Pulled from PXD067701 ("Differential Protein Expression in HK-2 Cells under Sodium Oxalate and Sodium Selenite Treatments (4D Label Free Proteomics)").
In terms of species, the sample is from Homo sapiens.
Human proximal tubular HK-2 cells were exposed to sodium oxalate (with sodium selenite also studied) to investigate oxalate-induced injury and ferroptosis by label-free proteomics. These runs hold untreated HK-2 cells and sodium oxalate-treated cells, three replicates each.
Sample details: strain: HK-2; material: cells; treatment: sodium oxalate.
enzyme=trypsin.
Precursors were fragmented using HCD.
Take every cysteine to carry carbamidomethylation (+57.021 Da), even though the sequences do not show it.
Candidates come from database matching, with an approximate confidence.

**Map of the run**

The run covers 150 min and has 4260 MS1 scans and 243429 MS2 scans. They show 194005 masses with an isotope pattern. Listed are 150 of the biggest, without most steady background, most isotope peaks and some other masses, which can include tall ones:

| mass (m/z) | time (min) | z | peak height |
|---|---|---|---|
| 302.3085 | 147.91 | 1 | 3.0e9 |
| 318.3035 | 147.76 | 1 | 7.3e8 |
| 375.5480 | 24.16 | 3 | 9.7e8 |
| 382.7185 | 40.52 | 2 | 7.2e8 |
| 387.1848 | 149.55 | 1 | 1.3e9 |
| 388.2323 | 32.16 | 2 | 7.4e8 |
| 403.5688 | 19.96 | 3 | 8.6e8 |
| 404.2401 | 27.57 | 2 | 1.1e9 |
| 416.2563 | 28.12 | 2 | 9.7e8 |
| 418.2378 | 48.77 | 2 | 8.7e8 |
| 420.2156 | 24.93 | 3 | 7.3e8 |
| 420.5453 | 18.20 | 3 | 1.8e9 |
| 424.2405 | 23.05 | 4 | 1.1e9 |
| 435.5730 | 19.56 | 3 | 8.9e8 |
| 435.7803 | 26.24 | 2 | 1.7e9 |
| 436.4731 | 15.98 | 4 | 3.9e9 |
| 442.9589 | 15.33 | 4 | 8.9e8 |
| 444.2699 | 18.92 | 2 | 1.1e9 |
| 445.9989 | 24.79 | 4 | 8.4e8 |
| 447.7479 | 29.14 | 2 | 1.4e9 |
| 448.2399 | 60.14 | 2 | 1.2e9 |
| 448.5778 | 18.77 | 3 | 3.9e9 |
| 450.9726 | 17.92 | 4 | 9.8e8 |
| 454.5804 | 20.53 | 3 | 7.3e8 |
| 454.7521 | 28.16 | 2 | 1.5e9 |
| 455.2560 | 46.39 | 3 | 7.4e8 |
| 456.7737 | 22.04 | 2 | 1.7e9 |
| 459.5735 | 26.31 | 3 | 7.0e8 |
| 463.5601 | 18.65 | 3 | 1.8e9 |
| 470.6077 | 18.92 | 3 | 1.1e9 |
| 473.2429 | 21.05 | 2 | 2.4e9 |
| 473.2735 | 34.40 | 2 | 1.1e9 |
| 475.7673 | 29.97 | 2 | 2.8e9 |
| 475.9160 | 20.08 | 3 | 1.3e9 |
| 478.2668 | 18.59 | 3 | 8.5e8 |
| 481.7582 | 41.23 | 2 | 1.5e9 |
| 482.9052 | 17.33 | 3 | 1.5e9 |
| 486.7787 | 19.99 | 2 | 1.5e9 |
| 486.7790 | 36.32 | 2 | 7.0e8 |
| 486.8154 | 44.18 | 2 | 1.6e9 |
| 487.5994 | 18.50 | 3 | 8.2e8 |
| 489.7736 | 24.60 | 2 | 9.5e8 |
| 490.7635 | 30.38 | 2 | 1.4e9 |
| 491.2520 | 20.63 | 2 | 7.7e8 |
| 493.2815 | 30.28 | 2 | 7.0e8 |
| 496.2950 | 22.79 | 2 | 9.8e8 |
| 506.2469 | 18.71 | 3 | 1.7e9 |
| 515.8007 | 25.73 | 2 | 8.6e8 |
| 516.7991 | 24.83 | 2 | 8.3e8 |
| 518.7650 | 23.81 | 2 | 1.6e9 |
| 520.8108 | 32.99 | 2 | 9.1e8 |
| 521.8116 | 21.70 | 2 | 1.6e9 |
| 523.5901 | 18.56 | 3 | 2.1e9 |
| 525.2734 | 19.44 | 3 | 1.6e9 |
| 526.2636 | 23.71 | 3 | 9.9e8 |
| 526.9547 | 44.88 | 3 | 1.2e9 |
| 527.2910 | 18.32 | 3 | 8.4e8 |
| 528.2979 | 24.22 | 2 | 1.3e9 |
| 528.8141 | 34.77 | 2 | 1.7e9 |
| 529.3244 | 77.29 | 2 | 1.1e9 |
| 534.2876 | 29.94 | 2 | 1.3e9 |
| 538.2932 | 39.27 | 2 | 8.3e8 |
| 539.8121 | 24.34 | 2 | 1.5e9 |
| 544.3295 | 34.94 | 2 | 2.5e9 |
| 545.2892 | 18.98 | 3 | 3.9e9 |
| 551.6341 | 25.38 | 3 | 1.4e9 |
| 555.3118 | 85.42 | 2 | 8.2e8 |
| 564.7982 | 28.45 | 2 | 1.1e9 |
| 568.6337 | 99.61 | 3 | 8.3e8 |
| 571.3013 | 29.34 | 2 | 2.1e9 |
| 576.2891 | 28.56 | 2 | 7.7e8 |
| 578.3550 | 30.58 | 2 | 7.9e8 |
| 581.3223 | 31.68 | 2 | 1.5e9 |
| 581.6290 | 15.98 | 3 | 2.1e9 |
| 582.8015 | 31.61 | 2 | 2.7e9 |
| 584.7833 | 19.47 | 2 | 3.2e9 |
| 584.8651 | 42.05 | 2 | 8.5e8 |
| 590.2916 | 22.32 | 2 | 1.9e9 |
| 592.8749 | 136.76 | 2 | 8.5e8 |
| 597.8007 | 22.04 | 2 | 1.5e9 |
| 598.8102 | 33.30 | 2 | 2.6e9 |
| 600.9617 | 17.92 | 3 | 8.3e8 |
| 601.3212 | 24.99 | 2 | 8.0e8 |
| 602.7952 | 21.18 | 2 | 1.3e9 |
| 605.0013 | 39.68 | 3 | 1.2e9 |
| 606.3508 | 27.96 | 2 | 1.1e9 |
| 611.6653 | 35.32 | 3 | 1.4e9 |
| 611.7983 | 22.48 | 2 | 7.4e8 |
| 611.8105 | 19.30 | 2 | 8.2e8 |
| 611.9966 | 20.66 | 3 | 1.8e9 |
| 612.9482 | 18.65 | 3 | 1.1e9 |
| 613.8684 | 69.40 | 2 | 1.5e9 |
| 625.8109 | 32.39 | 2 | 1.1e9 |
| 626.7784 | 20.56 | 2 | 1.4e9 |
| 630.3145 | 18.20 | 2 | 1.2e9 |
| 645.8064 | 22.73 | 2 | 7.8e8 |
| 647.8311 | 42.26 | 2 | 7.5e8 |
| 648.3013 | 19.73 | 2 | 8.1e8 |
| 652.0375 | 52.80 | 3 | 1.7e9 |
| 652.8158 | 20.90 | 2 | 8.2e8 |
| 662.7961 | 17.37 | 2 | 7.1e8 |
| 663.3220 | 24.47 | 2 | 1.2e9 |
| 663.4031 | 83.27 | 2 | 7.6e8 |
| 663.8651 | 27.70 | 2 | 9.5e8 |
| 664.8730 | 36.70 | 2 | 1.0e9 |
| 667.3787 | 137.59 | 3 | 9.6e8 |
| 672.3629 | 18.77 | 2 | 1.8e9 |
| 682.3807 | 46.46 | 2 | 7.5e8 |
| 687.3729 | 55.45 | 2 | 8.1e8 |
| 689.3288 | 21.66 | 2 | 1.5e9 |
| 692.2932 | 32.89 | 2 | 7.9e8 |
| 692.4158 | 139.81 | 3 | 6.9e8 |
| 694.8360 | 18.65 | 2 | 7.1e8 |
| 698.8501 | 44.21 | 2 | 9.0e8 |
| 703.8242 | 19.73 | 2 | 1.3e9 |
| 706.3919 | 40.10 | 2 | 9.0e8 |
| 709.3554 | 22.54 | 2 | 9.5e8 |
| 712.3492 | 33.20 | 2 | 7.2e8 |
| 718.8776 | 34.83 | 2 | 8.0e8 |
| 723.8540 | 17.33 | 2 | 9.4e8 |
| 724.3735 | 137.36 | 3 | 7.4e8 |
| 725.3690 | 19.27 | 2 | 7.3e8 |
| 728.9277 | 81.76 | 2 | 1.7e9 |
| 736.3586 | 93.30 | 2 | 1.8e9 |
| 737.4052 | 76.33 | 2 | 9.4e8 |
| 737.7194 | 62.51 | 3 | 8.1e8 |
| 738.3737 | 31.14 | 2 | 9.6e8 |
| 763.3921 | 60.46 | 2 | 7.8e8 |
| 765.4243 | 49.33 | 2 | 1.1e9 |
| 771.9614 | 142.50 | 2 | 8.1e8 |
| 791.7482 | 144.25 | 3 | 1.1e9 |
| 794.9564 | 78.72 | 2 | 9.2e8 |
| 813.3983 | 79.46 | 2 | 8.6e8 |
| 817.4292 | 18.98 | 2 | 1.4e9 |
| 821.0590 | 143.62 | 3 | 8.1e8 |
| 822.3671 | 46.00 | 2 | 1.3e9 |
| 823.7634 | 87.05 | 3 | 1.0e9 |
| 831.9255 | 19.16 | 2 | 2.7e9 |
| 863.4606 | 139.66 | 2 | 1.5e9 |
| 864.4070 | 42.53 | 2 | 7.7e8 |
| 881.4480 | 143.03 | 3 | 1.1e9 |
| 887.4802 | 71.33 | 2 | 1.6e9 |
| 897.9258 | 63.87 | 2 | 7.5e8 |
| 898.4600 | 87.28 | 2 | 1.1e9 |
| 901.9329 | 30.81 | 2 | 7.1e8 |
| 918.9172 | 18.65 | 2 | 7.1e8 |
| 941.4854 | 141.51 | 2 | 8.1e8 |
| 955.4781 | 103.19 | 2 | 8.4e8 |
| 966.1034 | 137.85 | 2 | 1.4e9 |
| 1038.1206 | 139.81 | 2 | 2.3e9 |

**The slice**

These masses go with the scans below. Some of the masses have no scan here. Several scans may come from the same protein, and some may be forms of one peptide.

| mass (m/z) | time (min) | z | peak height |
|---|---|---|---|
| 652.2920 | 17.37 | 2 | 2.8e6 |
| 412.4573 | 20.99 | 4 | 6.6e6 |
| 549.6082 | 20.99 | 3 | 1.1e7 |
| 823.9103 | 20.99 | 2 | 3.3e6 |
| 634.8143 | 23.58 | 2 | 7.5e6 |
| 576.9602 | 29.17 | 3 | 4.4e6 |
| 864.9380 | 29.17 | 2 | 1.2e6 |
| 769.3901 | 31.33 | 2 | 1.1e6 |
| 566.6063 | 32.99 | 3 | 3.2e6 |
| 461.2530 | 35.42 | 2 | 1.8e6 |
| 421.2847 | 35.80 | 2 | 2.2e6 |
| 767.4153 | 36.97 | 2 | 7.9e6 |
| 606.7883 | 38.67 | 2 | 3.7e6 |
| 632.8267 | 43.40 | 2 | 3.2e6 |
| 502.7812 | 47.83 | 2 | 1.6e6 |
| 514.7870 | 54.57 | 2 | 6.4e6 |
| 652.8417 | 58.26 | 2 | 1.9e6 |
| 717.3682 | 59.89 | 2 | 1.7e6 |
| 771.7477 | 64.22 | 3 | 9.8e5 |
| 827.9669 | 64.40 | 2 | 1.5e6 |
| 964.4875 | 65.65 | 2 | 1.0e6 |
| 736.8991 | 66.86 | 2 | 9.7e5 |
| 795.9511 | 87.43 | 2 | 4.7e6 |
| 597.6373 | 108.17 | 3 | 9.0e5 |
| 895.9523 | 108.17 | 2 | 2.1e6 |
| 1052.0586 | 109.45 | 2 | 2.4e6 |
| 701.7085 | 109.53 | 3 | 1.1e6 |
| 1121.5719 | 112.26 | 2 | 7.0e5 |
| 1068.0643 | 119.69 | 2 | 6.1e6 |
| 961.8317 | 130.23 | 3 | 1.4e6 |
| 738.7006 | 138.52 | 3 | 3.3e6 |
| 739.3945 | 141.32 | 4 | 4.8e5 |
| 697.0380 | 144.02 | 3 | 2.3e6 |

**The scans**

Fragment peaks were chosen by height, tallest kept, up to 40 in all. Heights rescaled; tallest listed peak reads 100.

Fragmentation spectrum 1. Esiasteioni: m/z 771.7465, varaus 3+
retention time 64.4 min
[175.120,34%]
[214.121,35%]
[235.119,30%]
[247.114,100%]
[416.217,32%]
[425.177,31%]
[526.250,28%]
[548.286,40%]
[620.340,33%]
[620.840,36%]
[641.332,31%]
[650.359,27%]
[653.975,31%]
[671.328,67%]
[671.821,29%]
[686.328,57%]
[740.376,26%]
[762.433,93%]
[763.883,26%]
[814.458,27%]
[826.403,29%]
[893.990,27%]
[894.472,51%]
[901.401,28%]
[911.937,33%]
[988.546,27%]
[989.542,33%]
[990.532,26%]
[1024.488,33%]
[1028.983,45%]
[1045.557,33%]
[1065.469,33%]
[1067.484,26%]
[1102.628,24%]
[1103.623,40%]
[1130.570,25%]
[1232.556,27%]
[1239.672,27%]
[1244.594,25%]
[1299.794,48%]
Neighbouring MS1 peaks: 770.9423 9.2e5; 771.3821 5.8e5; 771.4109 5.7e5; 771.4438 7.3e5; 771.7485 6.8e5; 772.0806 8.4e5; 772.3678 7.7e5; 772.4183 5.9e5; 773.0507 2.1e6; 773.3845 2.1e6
Marked peaks: y4 416.217; y6 641.332; y10 1045.557; y12 1239.672; y12++ 620.340; y17++ 893.990; b5 526.250; y12++ isotope 620.840
Best candidate: EEPGLPPQPQPPPPPLPQPGDK via the M+1 peak
Estimated confidence: uncertain, 55%
Protein: Insulin receptor substrate 2 (IRS2, Q9Y4H2), if the peptide is right

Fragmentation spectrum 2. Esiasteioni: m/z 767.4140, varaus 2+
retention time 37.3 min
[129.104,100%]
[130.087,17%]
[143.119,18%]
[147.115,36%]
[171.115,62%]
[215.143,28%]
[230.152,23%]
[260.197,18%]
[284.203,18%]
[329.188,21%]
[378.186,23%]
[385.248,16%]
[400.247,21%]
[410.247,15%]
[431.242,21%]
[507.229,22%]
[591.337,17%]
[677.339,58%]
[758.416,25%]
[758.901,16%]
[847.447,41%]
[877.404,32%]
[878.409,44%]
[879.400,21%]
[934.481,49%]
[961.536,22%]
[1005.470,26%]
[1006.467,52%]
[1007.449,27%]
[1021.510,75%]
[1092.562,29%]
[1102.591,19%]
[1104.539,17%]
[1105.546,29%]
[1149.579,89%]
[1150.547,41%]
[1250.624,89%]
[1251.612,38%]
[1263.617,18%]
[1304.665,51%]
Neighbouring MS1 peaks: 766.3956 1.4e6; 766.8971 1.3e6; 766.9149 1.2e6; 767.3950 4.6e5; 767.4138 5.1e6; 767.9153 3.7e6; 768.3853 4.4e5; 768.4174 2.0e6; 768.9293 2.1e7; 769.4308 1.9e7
Marked peaks: y1 147.115; y2 260.197; y5 591.337; y8 961.536; y11 1304.665; b2 230.152; y1-H2O 129.104; y1-NH3 130.087; parent-H2O++ 758.416; parent-NH3++ 758.901
Best candidate: TKDDLEQLTTEIK
Estimated confidence: probable, 90%
Protein: Syntaxin-3 (STX3, Q13277)

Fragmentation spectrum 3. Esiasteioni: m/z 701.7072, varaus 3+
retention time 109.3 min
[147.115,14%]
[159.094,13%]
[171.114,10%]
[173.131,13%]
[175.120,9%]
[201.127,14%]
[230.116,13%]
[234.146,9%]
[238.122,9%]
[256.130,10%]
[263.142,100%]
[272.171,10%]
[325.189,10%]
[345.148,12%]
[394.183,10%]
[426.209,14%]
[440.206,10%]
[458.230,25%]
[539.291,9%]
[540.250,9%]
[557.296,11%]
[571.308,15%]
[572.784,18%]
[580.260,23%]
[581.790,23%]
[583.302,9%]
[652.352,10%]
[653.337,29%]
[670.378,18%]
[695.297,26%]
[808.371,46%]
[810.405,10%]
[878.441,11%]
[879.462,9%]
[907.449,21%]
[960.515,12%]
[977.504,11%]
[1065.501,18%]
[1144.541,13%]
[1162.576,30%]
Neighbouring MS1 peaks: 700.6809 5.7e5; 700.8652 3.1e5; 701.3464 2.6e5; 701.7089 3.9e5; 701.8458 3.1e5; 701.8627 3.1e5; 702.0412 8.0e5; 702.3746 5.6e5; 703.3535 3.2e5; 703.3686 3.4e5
Marked peaks: y1 147.115; y2 234.146; y3 394.183; y4 580.260; y5 695.297; y6 808.371; y7 907.449; y9 1065.501; y10 1162.576; y10++ 581.790; b2 201.127; b4 458.230; b5 571.308; b6 670.378; y10-H2O 1144.541; y10-H2O++ 572.784; b4-H2O 440.206; a2 173.131; internal-IG 171.114; internal-GTP-H2O 238.122; internal-GTP 256.130; internal-SEQ 345.148; immonium W 159.094
Best candidate: ISEQIVIGTPGTVLDWCSK
Estimated confidence: secure, 99%
Protein: ATP-dependent RNA helicase DDX19A (DDX19A, Q9NUU7) (or a close relative)

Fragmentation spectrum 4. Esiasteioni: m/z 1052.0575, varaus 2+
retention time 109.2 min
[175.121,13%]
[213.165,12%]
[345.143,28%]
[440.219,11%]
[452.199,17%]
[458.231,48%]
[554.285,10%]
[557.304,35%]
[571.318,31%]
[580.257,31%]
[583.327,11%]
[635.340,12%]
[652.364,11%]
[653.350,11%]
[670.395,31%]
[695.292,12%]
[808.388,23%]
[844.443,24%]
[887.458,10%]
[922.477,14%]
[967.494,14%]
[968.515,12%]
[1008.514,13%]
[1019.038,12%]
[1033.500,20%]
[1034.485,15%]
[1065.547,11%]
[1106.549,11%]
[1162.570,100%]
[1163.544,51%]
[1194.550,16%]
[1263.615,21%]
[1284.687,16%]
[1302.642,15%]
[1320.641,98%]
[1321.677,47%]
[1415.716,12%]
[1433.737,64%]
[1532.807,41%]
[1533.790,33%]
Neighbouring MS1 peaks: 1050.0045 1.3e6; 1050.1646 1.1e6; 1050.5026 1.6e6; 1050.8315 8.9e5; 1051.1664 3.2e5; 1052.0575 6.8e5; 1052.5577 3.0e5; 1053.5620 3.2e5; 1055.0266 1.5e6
Same neutral mass as scan 3, at another charge and at about the same time. Shared peaks include that scan's b4, b5, y4, y5, y6 and y10.
Marked peaks: y4 580.257; y5 695.292; y6 808.388; y8 1008.514; y10 1162.570; y11 1263.615; y12 1320.641; y13 1433.737; y14 1532.807; y16++ 887.458; b4 458.231; b5 571.318; b6 670.395; y12-H2O 1302.642; y13-H2O 1415.716; b4-H2O 440.219; b5-NH3 554.285; b6-H2O 652.364; b6-NH3 653.350; internal-SEQ 345.143
Best candidate: ISEQIVIGTPGTVLDWCSK
Estimated confidence: secure, 99%
Protein: ATP-dependent RNA helicase DDX19A (DDX19A, Q9NUU7) (or a close relative)

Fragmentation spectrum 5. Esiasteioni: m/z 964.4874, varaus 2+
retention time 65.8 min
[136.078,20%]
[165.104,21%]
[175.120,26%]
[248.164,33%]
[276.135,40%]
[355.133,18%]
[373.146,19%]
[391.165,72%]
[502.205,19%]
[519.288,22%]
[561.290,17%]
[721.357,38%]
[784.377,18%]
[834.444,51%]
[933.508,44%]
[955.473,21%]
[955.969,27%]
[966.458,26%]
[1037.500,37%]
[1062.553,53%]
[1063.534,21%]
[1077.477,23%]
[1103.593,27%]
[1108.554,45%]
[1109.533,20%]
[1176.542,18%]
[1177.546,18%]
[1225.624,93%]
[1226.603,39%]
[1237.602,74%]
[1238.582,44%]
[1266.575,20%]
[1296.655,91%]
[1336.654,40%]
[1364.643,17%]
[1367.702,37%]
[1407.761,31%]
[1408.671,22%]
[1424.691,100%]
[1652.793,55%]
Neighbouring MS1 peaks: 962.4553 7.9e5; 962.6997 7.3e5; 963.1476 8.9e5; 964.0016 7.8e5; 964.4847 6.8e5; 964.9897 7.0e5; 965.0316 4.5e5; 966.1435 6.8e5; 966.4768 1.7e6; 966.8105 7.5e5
Marked peaks: y1 175.120; y4 519.288; y6 721.357; y7 834.444; y8 933.508; y9 1062.553; y10 1225.624; y11 1296.655; y12 1367.702; y13 1424.691; y15 1652.793; b2 276.135; b3 391.165; b3-H2O 373.146; b10-NH3 1077.477; parent-H2O++ 955.473; parent-NH3++ 955.969; immonium Y 136.078
Best candidate: FQDLGAAYEVLSDSEKR
Estimated confidence: secure, 99%
Protein: DnaJ homolog subfamily B member 11 (DNAJB11, Q9UBS4)

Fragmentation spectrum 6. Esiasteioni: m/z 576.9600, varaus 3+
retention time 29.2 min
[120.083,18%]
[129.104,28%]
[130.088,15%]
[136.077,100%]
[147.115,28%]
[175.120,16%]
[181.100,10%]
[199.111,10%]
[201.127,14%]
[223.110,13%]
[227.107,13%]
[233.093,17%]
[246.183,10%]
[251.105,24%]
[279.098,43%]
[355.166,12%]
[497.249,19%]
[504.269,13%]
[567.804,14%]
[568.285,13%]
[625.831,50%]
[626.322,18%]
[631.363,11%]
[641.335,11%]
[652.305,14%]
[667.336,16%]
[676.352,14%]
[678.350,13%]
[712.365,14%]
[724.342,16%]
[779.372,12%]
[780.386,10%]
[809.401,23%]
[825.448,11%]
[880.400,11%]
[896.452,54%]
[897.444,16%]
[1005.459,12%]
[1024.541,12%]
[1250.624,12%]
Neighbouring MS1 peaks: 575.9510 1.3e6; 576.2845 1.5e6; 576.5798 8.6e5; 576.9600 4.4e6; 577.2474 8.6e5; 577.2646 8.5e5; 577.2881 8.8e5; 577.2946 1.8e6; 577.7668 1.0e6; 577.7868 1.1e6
Marked peaks: y1 147.115; y2 246.183; y4 504.269; y5 641.335; y6 712.365; y7 825.448; y9 1024.541; y11 1250.624; y11++ 625.831; y12++ 676.352; b2 279.098; y1-H2O 129.104; y1-NH3 130.088; y10-H2O++ 568.285; y12-H2O++ 667.336; a2 251.105; internal-TP 199.111; internal-PEQ 355.166; immonium Y 136.077
Best candidate: YDVTPEQALAHEEVK
Estimated confidence: secure, 99%
Protein: Ras GTPase-activating-like protein IQGAP1 (IQGAP1, P46940)

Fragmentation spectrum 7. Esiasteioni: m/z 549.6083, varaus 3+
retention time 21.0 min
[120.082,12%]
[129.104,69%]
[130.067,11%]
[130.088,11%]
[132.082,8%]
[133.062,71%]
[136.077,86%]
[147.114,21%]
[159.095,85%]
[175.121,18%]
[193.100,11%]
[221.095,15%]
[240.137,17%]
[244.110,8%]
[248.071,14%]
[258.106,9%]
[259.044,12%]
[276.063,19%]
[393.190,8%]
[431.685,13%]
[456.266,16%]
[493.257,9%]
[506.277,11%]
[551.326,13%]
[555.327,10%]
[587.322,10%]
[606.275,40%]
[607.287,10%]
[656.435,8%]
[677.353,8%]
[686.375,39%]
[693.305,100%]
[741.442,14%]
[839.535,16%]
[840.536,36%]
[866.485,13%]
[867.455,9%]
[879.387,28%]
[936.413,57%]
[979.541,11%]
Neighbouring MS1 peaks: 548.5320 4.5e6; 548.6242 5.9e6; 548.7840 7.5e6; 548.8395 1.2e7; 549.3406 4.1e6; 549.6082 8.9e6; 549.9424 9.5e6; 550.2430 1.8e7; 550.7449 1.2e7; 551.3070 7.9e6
Marked peaks: y1 147.114; y4 551.326; y7 866.485; y8 979.541; y10++ 587.322; y12++ 686.375; b2 276.063; y1-H2O 129.104; y1-NH3 130.088; a2 248.071; immonium F 120.082
Best candidate: DCPTGHLTVDEFKK
Estimated confidence: probable, 90%
Protein: Hippocalcin-like protein 1 (HPCAL1, P37235)

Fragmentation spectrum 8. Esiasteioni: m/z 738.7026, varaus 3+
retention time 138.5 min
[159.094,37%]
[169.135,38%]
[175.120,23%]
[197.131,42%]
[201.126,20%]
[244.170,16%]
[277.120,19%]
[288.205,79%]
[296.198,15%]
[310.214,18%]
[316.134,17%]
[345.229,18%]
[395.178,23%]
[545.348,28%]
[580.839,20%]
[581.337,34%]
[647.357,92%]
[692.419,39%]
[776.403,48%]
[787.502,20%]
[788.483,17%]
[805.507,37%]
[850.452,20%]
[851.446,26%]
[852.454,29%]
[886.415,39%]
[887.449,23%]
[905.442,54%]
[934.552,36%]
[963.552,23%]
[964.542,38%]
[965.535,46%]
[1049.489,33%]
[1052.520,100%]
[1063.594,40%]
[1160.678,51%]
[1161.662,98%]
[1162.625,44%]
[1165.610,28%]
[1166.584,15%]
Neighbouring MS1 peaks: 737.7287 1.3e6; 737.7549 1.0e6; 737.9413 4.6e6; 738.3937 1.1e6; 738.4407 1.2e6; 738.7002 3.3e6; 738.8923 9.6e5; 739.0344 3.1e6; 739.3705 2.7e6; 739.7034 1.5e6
Marked peaks: y1 175.120; y2 288.205; y5 647.357; y6 776.403; y7 905.442; y8 1052.520; y9 1165.610; b11 886.415; b12 1049.489; y7-H2O 887.449
Best candidate: MGGLAAGADAAYIFEEPFDIR
Estimated confidence: probable, 90%
Protein: ATP-dependent 6-phosphofructokinase, platelet type (PFKP, Q01813)

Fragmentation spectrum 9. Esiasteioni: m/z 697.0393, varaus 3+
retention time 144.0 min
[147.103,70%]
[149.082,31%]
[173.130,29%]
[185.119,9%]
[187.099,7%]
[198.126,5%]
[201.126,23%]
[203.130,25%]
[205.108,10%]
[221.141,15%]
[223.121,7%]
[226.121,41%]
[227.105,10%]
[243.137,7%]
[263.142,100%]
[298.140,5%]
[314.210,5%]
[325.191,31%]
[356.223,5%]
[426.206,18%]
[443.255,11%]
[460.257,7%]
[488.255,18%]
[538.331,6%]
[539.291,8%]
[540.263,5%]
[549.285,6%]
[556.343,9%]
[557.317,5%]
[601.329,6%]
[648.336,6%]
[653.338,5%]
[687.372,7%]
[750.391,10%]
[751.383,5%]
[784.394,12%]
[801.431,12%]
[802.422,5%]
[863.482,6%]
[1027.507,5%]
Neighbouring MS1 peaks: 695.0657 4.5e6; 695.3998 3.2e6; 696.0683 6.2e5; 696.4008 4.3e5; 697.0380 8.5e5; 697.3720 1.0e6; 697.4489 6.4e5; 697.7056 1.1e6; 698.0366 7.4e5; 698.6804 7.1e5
Marked peaks: y2 263.142; y3 426.206; y5 653.338; y6 750.391; y7 863.482; b2 201.126; b3 314.210; b4 443.255; b5 556.343; b6 687.372; b7 801.431; b5-H2O 538.331; b7-NH3 784.394; a2 173.130; internal-PQ-CO 198.126; internal-PQ 226.121; internal-PE 227.105; internal-LE 243.137; internal-PQV 325.191; internal-LEL 356.223; internal-PQVY 488.255; internal-PEAQL 539.291
Best candidate: TVLELMNPEAQLPQVYPF
Estimated confidence: secure, 99%
Protein: Ras GTPase-activating-like protein IQGAP1 (IQGAP1, P46940)

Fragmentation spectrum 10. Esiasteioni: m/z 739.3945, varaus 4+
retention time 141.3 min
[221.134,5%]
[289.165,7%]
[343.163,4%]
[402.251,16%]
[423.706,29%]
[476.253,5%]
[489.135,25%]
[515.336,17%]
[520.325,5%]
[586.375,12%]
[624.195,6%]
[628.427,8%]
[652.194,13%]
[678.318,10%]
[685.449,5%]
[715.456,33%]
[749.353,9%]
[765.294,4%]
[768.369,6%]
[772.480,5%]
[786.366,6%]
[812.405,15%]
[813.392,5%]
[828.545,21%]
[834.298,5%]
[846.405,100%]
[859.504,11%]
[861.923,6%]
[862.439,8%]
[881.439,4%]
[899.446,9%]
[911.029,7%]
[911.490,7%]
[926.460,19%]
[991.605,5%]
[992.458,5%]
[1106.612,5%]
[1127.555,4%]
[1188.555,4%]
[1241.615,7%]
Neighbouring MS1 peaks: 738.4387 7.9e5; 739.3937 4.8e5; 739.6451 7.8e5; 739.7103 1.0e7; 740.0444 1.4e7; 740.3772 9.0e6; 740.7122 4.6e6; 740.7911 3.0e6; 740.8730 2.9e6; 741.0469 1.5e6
Marked peaks: y2 289.165; y3 402.251; y4 515.336; y5 586.375; y6 685.449; y7 772.480; y8 859.504; b9+++ 343.163; b15++ 812.405; b17++ 926.460; b14-NH3++ 768.369
Best candidate: (pyro)-QSPEHNLTHPELSVAVEMLSSVALINR
Estimated confidence: probable, 90%
Protein: Ras GTPase-activating-like protein IQGAP1 (IQGAP1, P46940)

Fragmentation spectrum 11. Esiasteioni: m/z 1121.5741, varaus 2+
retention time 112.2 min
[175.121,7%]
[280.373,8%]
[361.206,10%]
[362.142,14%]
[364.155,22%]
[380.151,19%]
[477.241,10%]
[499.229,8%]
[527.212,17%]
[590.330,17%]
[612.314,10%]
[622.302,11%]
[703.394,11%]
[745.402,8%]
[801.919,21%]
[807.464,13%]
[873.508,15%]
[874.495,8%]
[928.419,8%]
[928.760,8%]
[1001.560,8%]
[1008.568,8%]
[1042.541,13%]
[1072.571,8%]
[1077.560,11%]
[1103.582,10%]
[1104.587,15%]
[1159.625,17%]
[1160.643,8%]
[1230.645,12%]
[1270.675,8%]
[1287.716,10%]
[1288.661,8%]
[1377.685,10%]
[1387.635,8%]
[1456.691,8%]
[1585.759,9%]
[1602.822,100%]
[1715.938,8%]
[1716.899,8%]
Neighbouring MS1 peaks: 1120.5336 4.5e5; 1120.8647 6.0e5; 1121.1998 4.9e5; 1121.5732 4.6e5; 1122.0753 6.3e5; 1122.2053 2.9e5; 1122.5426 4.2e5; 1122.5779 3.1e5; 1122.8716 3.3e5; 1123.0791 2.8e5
Marked peaks: y3 361.206; y6 703.394; y8 873.508; y9 1001.560; y11 1159.625; y12 1287.716; y15 1602.822; y15++ 801.919; b3 380.151; b4 527.212; y12-NH3 1270.675; y15-NH3 1585.759; b3-H2O 362.142
Best candidate: YSEFLPSMQSAQGLITQVDK
Estimated confidence: probable, 90%
Protein: Centromere/kinetochore protein zw10 homolog (ZW10, O43264)

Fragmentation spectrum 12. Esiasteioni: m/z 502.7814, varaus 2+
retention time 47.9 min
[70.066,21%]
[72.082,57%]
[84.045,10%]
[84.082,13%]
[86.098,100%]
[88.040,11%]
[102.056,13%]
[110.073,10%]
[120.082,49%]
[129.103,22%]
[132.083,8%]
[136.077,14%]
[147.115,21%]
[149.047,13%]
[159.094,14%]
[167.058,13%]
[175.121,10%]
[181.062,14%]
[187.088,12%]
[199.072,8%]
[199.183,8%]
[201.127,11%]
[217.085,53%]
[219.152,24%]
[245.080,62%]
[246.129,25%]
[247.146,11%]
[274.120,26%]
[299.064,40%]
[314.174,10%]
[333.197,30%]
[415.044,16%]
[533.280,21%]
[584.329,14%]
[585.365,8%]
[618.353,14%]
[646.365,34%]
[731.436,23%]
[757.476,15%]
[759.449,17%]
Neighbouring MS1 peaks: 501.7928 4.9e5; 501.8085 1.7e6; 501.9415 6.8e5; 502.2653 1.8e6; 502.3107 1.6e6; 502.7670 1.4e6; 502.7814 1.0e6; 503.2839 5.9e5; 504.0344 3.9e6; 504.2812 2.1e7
Marked peaks: y1 147.115; y6 618.353; y7 731.436; b2 274.120; y1-H2O 129.103; immonium E-H2O 84.045; immonium K-NH3 84.082; immonium L/I 86.098; immonium E 102.056; immonium W 159.094
Best candidate: SWLAAELSK
Estimated confidence: uncertain, 40%
Protein: ATP-dependent RNA helicase DDX19A (DDX19A, Q9NUU7) (or a close relative), if the peptide is right

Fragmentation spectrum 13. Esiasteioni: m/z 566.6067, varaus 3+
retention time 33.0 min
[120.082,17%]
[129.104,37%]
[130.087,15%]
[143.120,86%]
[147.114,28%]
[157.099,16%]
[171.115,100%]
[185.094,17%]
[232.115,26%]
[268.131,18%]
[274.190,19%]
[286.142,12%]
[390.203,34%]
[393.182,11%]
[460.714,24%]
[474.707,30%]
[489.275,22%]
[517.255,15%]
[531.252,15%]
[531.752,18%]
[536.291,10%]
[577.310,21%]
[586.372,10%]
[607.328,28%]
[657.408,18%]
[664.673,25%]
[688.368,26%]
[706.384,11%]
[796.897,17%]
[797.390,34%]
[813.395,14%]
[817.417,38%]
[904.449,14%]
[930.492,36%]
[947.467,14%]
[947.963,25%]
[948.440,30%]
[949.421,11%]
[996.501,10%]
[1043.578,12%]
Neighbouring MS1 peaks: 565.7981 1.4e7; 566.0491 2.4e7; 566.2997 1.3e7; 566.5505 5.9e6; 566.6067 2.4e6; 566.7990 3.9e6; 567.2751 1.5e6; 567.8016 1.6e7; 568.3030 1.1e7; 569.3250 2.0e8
Marked peaks: y1 147.114; y5 577.310; y9++ 536.291; y1-H2O 129.104; y1-NH3 130.087; a2 232.115
Best candidate: CVDDHMHLIPTMTK
Estimated confidence: uncertain, 60%
Protein: Protein FAM136A (FAM136A, Q96C01), if the peptide is right

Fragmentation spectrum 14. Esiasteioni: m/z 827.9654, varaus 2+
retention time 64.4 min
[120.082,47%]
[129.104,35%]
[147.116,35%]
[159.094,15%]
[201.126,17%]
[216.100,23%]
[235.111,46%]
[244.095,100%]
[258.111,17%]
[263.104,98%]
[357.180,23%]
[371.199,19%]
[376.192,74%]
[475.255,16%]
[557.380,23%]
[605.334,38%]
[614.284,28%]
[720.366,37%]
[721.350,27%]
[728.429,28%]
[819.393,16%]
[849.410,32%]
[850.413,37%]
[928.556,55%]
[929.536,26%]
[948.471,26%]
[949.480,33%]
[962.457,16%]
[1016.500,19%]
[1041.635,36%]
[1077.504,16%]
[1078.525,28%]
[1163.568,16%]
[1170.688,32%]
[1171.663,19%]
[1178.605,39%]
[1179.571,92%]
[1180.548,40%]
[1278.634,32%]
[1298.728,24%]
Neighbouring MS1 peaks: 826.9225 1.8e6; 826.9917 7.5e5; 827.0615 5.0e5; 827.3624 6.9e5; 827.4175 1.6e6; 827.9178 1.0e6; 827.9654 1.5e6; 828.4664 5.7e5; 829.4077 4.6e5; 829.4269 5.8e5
Marked peaks: y1 147.116; y5 557.380; y7 728.429; y9 928.556; y10 1041.635; y11 1170.688; y12 1298.728; b2 244.095; b3 357.180; b5 614.284; y1-H2O 129.104; b12-H2O 1278.634; a2 216.100
Best candidate: DQIQEIVTGNPTVIK
Estimated confidence: probable, 90%
Protein: Ras GTPase-activating-like protein IQGAP1 (IQGAP1, P46940)

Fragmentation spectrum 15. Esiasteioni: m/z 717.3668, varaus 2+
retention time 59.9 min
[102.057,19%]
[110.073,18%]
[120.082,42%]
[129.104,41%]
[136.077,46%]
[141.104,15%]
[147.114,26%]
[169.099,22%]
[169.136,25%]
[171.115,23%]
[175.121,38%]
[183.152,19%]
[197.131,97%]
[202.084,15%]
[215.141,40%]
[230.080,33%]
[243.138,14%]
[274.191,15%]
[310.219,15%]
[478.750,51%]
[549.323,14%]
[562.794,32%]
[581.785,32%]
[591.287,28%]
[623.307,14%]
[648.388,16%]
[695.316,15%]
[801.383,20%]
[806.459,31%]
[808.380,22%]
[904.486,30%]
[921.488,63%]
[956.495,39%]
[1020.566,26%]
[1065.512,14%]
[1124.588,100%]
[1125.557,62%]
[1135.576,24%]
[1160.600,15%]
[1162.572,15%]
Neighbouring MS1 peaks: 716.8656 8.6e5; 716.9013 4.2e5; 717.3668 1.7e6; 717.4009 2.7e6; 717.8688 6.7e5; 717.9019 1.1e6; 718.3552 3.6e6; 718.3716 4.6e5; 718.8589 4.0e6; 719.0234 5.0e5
Relative to scan 3, the neutral mass is about 669.38 Da lighter. Recurring here: scan 3's y1, y6, y9, y10 and y10++.
Marked peaks: y1 147.114; y6 808.380; y9 1065.512; y10 1162.572; y10++ 581.785; b2 171.115; y1-H2O 129.104; y11-H2O++ 623.307
Best candidate: IGTPGTVLDWCSK
Estimated confidence: favoured, 80%
Protein: ATP-dependent RNA helicase DDX19A (DDX19A, Q9NUU7) (or a close relative), if the peptide is right

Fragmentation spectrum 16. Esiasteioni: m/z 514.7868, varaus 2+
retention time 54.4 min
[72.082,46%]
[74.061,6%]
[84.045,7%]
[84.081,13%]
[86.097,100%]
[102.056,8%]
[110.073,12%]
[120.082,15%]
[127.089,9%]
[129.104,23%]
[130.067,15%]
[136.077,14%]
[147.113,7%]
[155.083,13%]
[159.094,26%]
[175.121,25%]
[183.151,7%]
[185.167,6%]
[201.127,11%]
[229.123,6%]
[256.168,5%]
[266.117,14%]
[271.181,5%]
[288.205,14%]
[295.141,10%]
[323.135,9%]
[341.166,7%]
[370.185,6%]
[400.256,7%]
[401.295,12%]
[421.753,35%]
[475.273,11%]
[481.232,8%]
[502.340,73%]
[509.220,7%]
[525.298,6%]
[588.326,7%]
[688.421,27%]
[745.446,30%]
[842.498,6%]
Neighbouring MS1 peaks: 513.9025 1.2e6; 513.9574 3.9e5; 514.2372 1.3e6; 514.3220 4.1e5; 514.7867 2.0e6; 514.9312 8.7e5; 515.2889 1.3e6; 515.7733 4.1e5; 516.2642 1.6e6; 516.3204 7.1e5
Marked peaks: y1 175.121; y2 288.205; y3 401.295; y4 502.340; y5 688.421; y6 745.446; y7 842.498; y7++ 421.753; y2-NH3 271.181; b3-H2O 266.117; b4-H2O 323.135; b5-H2O 509.220; a1 102.056; internal-GP-CO 127.089; internal-GP 155.083; internal-PGW 341.166; immonium T 74.061; immonium E-H2O 84.045; immonium L/I 86.097; immonium W 159.094
Best candidate: EGPGWTILR
Estimated confidence: secure, 99%
Protein: RRP15-like protein (RRP15, Q9Y3B9)

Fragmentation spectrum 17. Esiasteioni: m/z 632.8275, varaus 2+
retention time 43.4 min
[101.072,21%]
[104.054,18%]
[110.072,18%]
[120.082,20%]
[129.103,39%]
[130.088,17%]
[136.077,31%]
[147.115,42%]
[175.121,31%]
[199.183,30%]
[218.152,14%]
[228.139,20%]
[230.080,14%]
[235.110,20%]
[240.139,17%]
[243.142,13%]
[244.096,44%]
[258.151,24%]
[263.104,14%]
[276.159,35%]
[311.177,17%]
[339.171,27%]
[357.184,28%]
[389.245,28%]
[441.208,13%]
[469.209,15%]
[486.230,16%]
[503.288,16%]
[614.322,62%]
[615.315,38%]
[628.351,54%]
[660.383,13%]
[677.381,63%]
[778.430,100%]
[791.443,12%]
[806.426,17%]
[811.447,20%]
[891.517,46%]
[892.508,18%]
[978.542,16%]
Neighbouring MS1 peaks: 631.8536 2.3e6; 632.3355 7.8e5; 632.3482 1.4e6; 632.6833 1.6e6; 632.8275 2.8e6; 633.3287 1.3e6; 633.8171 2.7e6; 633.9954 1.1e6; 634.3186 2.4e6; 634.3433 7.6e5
Marked peaks: y1 175.121; y6 677.381; y7 778.430; y8 891.517; y9 978.542; b3 230.080; b6-H2O 469.209; immonium F 120.082
Best candidate: GGDGSLTGANLFR
Estimated confidence: uncertain, 50%
Runners-up: GGDGSLTGANIFR (uncertain, 50%)
Protein: ATP-dependent 6-phosphofructokinase, platelet type (PFKP, Q01813) (or a close relative)

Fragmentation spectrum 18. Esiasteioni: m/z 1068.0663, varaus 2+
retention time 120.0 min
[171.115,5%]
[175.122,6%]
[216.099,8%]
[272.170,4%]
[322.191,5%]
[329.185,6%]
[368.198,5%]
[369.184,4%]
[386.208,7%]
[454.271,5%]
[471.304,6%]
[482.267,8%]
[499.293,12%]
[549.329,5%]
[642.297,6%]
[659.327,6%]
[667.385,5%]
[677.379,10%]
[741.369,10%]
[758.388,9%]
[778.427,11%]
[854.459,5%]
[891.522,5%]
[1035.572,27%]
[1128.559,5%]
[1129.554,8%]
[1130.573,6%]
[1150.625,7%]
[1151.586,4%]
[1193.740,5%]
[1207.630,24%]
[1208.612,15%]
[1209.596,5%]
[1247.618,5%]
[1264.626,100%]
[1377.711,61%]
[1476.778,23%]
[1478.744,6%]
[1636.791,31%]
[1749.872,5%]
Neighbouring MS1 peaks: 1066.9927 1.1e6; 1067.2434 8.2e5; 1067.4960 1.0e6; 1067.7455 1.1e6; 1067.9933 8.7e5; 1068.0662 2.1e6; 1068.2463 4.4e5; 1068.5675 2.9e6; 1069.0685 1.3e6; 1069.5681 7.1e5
Marked peaks: y1 175.122; y2 322.191; y4 549.329; y6 677.379; y7 778.427; y8 891.522; y10 1035.572; y12 1207.630; y13 1264.626; y14 1377.711; y15 1476.778; y16 1636.791; y17 1749.872; b2 171.115; b4 386.208; b5 499.293; b6 659.327; b7 758.388; y13-NH3 1247.618; b4-H2O 368.198; b4-NH3 369.184; b5-NH3 482.267; b6-NH3 642.297; b7-NH3 741.369; b8-NH3 854.459; internal-TN 216.099; internal-ITN 329.185
Best candidate: GITNLCVIGGDGSLTGANLFR
Estimated confidence: uncertain, 60%
Runners-up: GITNLCVIGGDGSLTGANIFR (outside chance, 35%)
Protein: ATP-dependent 6-phosphofructokinase, platelet type (PFKP, Q01813) (or a close relative)

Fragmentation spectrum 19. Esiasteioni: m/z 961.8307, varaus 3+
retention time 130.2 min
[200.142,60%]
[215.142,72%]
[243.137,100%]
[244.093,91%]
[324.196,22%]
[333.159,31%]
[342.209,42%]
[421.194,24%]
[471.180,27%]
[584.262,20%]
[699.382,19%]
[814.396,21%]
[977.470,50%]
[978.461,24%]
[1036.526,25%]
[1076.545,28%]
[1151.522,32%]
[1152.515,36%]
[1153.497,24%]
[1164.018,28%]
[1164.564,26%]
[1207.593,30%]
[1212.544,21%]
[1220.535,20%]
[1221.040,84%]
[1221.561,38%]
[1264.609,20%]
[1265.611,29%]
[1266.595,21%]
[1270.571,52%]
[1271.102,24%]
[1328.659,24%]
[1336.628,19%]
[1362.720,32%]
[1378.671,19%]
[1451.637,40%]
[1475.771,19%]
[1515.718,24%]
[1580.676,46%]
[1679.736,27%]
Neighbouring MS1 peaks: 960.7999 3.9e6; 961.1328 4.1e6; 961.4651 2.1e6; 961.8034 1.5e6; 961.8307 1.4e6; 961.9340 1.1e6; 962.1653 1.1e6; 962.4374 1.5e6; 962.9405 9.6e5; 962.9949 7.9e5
Marked peaks: y17++ 1036.526; y21-NH3++ 1271.102; a2 200.142
Best candidate: NLPDEEIFQQLNQLNSLHQETIMK via the M+1 peak
Estimated confidence: outside chance, 35%
Protein: COMM domain-containing protein 8 (COMMD8, Q9NX08), if the peptide is right

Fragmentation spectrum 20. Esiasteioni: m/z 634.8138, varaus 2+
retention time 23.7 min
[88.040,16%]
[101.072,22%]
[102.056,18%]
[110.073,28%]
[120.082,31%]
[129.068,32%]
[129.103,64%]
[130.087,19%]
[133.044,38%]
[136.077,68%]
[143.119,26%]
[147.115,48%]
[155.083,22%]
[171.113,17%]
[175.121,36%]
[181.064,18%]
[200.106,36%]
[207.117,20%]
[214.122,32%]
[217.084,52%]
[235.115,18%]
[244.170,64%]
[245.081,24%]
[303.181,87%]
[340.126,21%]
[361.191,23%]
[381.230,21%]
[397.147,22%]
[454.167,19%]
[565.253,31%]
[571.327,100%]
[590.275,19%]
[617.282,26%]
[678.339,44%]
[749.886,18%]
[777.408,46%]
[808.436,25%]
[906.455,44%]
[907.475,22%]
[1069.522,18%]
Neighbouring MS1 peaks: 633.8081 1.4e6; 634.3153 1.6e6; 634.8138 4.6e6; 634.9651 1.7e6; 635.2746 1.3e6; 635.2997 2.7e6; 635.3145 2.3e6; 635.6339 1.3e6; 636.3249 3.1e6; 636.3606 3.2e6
Marked peaks: y1 147.115; y5 565.253; y6 678.339; y7 777.408; y8 906.455; y9 1069.522; b2 129.068; b3 200.106; y1-H2O 129.103; y1-NH3 130.087; a2 101.072; immonium D 88.040; immonium E 102.056; immonium Y 136.077
Best candidate: GAAYEVLSDSEK
Estimated confidence: secure, 99%
Protein: DnaJ homolog subfamily B member 11 (DNAJB11, Q9UBS4)

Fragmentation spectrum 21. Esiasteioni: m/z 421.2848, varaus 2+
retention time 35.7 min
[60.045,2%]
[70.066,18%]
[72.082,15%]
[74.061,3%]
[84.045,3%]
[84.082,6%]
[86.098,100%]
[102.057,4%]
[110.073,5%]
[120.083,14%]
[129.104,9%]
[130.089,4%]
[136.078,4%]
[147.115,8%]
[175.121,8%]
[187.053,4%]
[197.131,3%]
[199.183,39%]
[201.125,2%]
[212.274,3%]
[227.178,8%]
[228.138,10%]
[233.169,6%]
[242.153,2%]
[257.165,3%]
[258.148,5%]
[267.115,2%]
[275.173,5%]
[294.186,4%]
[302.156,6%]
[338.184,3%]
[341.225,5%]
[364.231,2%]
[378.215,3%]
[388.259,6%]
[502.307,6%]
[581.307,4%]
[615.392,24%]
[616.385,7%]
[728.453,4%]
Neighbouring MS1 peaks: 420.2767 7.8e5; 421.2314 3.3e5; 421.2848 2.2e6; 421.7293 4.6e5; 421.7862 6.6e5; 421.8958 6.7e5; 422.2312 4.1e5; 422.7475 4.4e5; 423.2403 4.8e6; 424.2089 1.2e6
Marked peaks: y1 147.115; y2 275.173; y3 388.259; y4 502.307; y5 615.392; b2 227.178; y1-H2O 129.104; y1-NH3 130.089; y2-H2O 257.165; y2-NH3 258.148; a2 199.183; internal-LN 228.138; internal-LQ 242.153; internal-ILN 341.225; immonium Q-NH3 84.045; immonium K-NH3 84.082; immonium L/I 86.098
Best candidate: LILNLQK
Estimated confidence: secure, 98%
Protein: Lymphocyte antigen 75 (LY75, O60449)

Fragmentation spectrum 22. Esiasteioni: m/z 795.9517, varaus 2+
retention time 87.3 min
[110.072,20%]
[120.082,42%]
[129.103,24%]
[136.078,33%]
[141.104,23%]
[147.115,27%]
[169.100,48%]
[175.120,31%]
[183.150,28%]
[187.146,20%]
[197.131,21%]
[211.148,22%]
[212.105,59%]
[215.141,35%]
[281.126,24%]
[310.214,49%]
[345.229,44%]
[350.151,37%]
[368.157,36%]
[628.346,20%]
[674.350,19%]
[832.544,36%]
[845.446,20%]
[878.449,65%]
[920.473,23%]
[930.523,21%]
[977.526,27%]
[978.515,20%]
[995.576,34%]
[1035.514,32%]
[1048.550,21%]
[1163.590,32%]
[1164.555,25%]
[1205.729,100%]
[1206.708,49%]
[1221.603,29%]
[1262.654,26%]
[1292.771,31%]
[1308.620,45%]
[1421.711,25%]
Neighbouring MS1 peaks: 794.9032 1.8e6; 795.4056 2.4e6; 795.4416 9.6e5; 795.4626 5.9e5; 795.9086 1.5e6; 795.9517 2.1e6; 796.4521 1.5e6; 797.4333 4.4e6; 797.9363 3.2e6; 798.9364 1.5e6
Marked peaks: y1 147.115; y11 1205.729; y12 1292.771; b2 212.105; y1-H2O 129.103; b3-H2O 281.126; b4-H2O 368.157; immonium Y 136.078
Best candidate: NPSSPLYTTLGVITK
Estimated confidence: probable, 90%
Protein: Ribosome biogenesis protein NSA2 homolog (NSA2, O95478)
Likely co-fragmented peptide: LTIVDAVGFGDQINK/2 at m/z 795.43, with b2 215.141; y8 878.449; y10 1048.550; y11 1163.590; y12 1262.654

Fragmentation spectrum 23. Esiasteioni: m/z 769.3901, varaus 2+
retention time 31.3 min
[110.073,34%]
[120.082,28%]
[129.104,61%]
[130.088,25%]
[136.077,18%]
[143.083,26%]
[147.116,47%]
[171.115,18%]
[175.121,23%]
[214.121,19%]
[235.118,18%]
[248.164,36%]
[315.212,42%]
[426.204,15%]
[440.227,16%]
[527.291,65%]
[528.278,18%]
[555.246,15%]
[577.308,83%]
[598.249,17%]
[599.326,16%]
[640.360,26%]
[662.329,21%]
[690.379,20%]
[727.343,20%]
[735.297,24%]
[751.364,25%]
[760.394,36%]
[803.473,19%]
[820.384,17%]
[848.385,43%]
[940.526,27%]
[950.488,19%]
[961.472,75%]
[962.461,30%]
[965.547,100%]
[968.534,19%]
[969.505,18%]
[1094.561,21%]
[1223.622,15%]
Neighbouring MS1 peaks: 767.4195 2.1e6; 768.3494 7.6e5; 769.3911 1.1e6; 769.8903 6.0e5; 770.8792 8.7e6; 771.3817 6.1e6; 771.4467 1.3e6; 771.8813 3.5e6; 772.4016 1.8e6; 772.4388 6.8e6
Marked peaks: y1 147.116; y2 248.164; y5 577.308; y6 690.379; y7 803.473; y8 940.526; y11++ 662.329; b6 735.297; b7 848.385; b8 961.472; y1-H2O 129.104; y1-NH3 130.088; y9-H2O++ 527.291; a7 820.384; parent-H2O++ 760.394; immonium H 110.073
Best candidate: VDDHMHLIPTMTK
Estimated confidence: secure, 99%
Protein: Protein FAM136A (FAM136A, Q96C01)

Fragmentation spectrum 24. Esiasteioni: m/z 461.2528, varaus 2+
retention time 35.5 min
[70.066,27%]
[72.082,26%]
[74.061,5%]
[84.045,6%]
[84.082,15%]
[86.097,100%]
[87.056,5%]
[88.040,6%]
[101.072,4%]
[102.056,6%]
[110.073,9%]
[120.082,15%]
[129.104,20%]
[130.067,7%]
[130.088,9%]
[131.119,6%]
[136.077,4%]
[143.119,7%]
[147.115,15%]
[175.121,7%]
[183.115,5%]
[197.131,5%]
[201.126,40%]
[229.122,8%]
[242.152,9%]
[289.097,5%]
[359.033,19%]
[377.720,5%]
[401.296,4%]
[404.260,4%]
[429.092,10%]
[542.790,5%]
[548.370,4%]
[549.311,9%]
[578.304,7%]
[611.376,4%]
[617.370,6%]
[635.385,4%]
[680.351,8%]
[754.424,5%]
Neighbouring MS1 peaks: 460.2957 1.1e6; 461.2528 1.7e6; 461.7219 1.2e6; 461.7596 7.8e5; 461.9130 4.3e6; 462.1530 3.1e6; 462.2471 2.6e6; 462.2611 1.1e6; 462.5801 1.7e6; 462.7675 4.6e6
Marked peaks: y1 147.115; y5 549.311; y6 680.351; b2 242.152; y1-H2O 129.104; y1-NH3 130.088; immonium P 70.066; immonium Q-NH3 84.045; immonium K-NH3 84.082; immonium L/I 86.097; immonium Q 101.072; immonium F 120.082
Best candidate: IQMPAFSK
Estimated confidence: outside chance, 25%
Runners-up: SNSRSRSK (outside chance, 15%)
Protein: Ras GTPase-activating-like protein IQGAP1 (IQGAP1, P46940), if the peptide is right

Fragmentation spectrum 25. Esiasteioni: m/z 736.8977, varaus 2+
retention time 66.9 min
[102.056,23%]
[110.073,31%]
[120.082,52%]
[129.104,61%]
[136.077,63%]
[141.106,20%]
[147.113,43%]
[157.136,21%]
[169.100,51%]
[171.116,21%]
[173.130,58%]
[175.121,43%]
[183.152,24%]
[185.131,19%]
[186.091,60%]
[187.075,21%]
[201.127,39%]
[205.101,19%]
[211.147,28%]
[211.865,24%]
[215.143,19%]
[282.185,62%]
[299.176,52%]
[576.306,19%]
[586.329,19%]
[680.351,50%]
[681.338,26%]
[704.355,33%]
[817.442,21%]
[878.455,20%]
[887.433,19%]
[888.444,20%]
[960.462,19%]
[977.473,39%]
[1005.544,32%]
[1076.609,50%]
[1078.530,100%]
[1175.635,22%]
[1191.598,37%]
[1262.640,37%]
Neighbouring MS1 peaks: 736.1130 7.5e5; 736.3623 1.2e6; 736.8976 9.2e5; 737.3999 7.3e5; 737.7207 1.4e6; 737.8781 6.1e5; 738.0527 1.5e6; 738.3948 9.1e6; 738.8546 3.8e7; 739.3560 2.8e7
Marked peaks: y1 175.121; y5 704.355; y6 817.442; y7 977.473; y8 1078.530; y9 1191.598; y10 1262.640; y11++ 680.351; b2 211.147; b3 282.185; y7-NH3 960.462; a2 183.152
Best candidate: IPAITCIQSQWR
Estimated confidence: secure, 99%
Protein: Ras GTPase-activating-like protein IQGAP1 (IQGAP1, P46940)

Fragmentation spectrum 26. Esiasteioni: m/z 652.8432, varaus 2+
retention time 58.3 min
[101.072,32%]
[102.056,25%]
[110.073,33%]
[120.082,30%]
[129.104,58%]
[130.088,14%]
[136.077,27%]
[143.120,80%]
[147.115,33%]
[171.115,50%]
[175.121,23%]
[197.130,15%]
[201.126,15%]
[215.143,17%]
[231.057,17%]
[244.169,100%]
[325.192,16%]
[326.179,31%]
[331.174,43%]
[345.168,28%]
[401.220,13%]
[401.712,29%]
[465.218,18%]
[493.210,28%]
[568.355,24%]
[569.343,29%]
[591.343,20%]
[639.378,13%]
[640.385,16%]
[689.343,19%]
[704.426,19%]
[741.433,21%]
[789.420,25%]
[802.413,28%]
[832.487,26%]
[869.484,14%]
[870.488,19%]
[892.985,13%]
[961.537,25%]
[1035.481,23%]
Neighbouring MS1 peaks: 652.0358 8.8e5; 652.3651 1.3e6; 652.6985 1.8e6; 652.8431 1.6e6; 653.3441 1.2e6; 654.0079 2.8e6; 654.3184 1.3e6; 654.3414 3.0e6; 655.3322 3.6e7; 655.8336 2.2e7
Relative to scan 2, this peptide measures about 229.14 Da lighter. The peaks in common include that scan's y1, y5 and y8.
Marked peaks: y1 147.115; y5 591.343; y6 704.426; y7 832.487; y8 961.537; y1-H2O 129.104; y1-NH3 130.088; immonium Q 101.072; immonium E 102.056
Best candidate: DDLEQLTTEIK
Estimated confidence: probable, 90%
Protein: Syntaxin-3 (STX3, Q13277)

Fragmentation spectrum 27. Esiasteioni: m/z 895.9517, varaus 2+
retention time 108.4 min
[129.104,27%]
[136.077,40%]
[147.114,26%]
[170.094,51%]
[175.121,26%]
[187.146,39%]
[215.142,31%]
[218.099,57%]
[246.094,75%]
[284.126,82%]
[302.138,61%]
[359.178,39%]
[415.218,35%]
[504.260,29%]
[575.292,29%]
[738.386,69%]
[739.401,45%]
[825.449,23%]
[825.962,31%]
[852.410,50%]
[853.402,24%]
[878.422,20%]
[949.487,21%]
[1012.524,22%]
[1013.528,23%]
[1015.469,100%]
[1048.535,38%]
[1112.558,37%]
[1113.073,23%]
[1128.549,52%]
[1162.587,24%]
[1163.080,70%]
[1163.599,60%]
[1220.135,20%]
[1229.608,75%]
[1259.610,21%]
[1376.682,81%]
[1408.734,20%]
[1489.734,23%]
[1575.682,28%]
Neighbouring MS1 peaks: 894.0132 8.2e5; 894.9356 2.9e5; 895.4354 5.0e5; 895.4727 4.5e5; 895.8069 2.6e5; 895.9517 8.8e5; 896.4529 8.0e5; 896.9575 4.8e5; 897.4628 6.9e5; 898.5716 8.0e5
Marked peaks: y1 175.121; y4 504.260; y5 575.292; y7 852.410; y8 1015.469; y9 1128.549; y10 1229.608; y11 1376.682; y12 1489.734; b3 302.138; b4 415.218; b3-H2O 284.126; internal-TL-CO 187.146; internal-TL 215.142; immonium Y 136.077
Best candidate: DSVIFTLYNYASNQR
Estimated confidence: secure, 99%
Protein: Ras GTPase-activating-like protein IQGAP1 (IQGAP1, P46940)

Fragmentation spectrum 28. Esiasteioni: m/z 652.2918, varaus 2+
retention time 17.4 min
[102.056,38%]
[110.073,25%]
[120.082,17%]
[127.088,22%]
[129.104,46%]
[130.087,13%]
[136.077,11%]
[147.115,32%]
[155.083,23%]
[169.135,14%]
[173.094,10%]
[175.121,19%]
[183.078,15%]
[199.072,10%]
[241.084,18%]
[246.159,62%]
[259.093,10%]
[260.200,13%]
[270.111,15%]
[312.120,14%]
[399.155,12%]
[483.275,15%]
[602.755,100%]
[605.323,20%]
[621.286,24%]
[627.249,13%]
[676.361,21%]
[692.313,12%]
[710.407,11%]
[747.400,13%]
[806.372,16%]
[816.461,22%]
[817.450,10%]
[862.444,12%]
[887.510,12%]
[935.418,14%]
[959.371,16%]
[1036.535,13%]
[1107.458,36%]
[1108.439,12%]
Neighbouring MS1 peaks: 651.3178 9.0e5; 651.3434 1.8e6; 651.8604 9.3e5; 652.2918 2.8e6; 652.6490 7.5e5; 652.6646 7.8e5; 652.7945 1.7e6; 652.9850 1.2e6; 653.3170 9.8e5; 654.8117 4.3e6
Marked peaks: y1 175.121; y2 246.159; y6 692.313; y10 1107.458; y11++ 602.755; a2 169.135; internal-PGD 270.111; internal-PGDE 399.155; immonium E 102.056
Best candidate: VPGDENAEMDAR
Estimated confidence: probable, 85%
Protein: Ras GTPase-activating-like protein IQGAP1 (IQGAP1, P46940)

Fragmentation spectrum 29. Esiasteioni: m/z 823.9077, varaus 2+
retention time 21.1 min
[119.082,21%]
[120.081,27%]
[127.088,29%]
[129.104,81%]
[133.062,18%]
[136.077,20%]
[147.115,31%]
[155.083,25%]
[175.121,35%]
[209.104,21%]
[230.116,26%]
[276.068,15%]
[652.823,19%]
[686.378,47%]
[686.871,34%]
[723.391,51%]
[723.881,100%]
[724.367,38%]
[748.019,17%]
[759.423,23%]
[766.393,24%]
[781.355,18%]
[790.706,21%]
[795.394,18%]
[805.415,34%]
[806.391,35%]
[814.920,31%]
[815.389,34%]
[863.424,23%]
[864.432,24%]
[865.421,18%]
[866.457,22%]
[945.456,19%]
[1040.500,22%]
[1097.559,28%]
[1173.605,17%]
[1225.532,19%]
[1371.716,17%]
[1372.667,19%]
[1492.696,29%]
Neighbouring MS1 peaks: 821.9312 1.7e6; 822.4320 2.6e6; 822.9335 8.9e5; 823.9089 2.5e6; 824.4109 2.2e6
Same neutral mass as scan 7, in a different charge state and at about the same time. Shared peaks include that scan's b2, y1 and y12++.
Marked peaks: y1 147.115; y7 866.457; y12 1371.716; y12++ 686.378; y13++ 766.393; b2 276.068; b11 1225.532; y1-H2O 129.104; parent-NH3++ 815.389; immonium F 120.081
Best candidate: DCPTGHLTVDEFKK
Estimated confidence: probable, 90%
Protein: Hippocalcin-like protein 1 (HPCAL1, P37235)

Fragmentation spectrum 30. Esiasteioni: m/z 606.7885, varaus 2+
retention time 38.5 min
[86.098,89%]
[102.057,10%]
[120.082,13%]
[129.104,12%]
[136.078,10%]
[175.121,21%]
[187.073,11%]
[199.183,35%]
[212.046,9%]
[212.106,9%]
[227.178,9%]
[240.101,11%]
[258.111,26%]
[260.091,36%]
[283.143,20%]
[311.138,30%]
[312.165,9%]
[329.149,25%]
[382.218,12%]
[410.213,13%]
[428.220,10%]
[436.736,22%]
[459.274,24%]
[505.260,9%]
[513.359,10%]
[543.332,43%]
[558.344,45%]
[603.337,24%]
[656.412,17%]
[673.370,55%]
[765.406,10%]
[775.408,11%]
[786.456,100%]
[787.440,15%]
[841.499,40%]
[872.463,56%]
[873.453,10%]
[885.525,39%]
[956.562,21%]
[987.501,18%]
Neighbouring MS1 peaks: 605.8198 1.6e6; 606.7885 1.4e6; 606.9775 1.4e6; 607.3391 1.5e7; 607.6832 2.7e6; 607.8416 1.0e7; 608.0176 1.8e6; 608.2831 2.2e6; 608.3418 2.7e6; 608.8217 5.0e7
Marked peaks: y1 175.121; y4 505.260; y6 765.406; immonium L/I 86.098; immonium E 102.057; immonium F 120.082
Best candidate: GTECFLAQMR
Estimated confidence: outside chance, 35%
Protein: Centromere/kinetochore protein zw10 homolog (ZW10, O43264), if the peptide is right

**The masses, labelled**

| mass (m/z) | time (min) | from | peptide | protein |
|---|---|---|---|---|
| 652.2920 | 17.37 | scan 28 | VPGDENAEMDAR | IQGAP1 |
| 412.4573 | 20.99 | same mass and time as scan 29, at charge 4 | DCPTGHLTVDEFKK | HPCAL1 |
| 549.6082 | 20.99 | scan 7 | DCPTGHLTVDEFKK | HPCAL1 |
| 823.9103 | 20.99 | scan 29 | DCPTGHLTVDEFKK | HPCAL1 |
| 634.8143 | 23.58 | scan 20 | GAAYEVLSDSEK | DNAJB11 |
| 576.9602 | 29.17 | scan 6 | YDVTPEQALAHEEVK | IQGAP1 |
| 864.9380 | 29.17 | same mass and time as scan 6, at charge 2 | YDVTPEQALAHEEVK | IQGAP1 |
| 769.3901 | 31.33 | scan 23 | VDDHMHLIPTMTK | FAM136A |
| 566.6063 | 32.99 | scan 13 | CVDDHMHLIPTMTK (uncertain) | FAM136A, if the peptide is right |
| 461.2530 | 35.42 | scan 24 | IQMPAFSK (only a guess) | IQGAP1, if the peptide is right |
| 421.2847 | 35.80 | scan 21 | LILNLQK | LY75 |
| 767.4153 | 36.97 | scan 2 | TKDDLEQLTTEIK | STX3 |
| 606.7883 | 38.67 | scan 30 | GTECFLAQMR (only a guess) | ZW10, if the peptide is right |
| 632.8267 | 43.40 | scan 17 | GGDGSLTGANLFR (I or L uncertain) | PFKP (or a close relative) |
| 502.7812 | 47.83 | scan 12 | SWLAAELSK (only a guess) | DDX19A (or a close relative), if the peptide is right |
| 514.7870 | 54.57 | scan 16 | EGPGWTILR | RRP15 |
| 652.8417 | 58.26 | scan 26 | DDLEQLTTEIK | STX3 |
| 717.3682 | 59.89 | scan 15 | IGTPGTVLDWCSK (uncertain) | DDX19A (or a close relative), if the peptide is right |
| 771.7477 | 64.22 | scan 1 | EEPGLPPQPQPPPPPLPQPGDK via the M+1 peak (uncertain) | IRS2, if the peptide is right |
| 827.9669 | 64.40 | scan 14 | DQIQEIVTGNPTVIK | IQGAP1 |
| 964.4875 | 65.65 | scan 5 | FQDLGAAYEVLSDSEKR | DNAJB11 |
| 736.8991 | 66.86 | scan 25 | IPAITCIQSQWR | IQGAP1 |
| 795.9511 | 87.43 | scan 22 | NPSSPLYTTLGVITK | NSA2 |
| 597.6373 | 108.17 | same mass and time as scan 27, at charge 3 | DSVIFTLYNYASNQR | IQGAP1 |
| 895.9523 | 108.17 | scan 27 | DSVIFTLYNYASNQR | IQGAP1 |
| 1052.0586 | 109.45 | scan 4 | ISEQIVIGTPGTVLDWCSK | DDX19A (or a close relative) |
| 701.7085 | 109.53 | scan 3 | ISEQIVIGTPGTVLDWCSK | DDX19A (or a close relative) |
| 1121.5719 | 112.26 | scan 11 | YSEFLPSMQSAQGLITQVDK | ZW10 |
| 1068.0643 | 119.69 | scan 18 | GITNLCVIGGDGSLTGANLFR (I or L uncertain) | PFKP (or a close relative) |
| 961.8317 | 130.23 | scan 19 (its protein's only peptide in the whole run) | NLPDEEIFQQLNQLNSLHQETIMK via the M+1 peak (only a guess) | COMMD8, if the peptide is right (rests on one peptide) |
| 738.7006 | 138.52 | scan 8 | MGGLAAGADAAYIFEEPFDIR | PFKP |
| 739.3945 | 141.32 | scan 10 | (pyro)-QSPEHNLTHPELSVAVEMLSSVALINR | IQGAP1 |
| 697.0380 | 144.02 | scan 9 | TVLELMNPEAQLPQVYPF | IQGAP1 |

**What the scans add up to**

- Scans 2 and 26: 2 peptides of Syntaxin-3 (STX3, Q13277). These scans cover residues 73-85 of its 289 residues.
- Scans 5 and 20: 2 peptides of DnaJ homolog subfamily B member 11 (DNAJB11, Q9UBS4). These scans cover residues 67-83 of its 358 residues.
- Scans 6, 9, 10, 14, 25, 27 and 28: 7 peptides of Ras GTPase-activating-like protein IQGAP1 (IQGAP1, P46940). These scans cover residues 407-424, 439-465, 776-787, 1003-1017, 1039-1053, 1114-1128 and 1371-1382 of its 1657 residues. Scan 24 may belong here too.
- Scans 8, 17 and 18: 3 peptides of ATP-dependent 6-phosphofructokinase, platelet type (PFKP, Q01813). These scans cover residues 118-138 and 593-613 of its 784 residues. 2 of the peptides could also come from a close relative.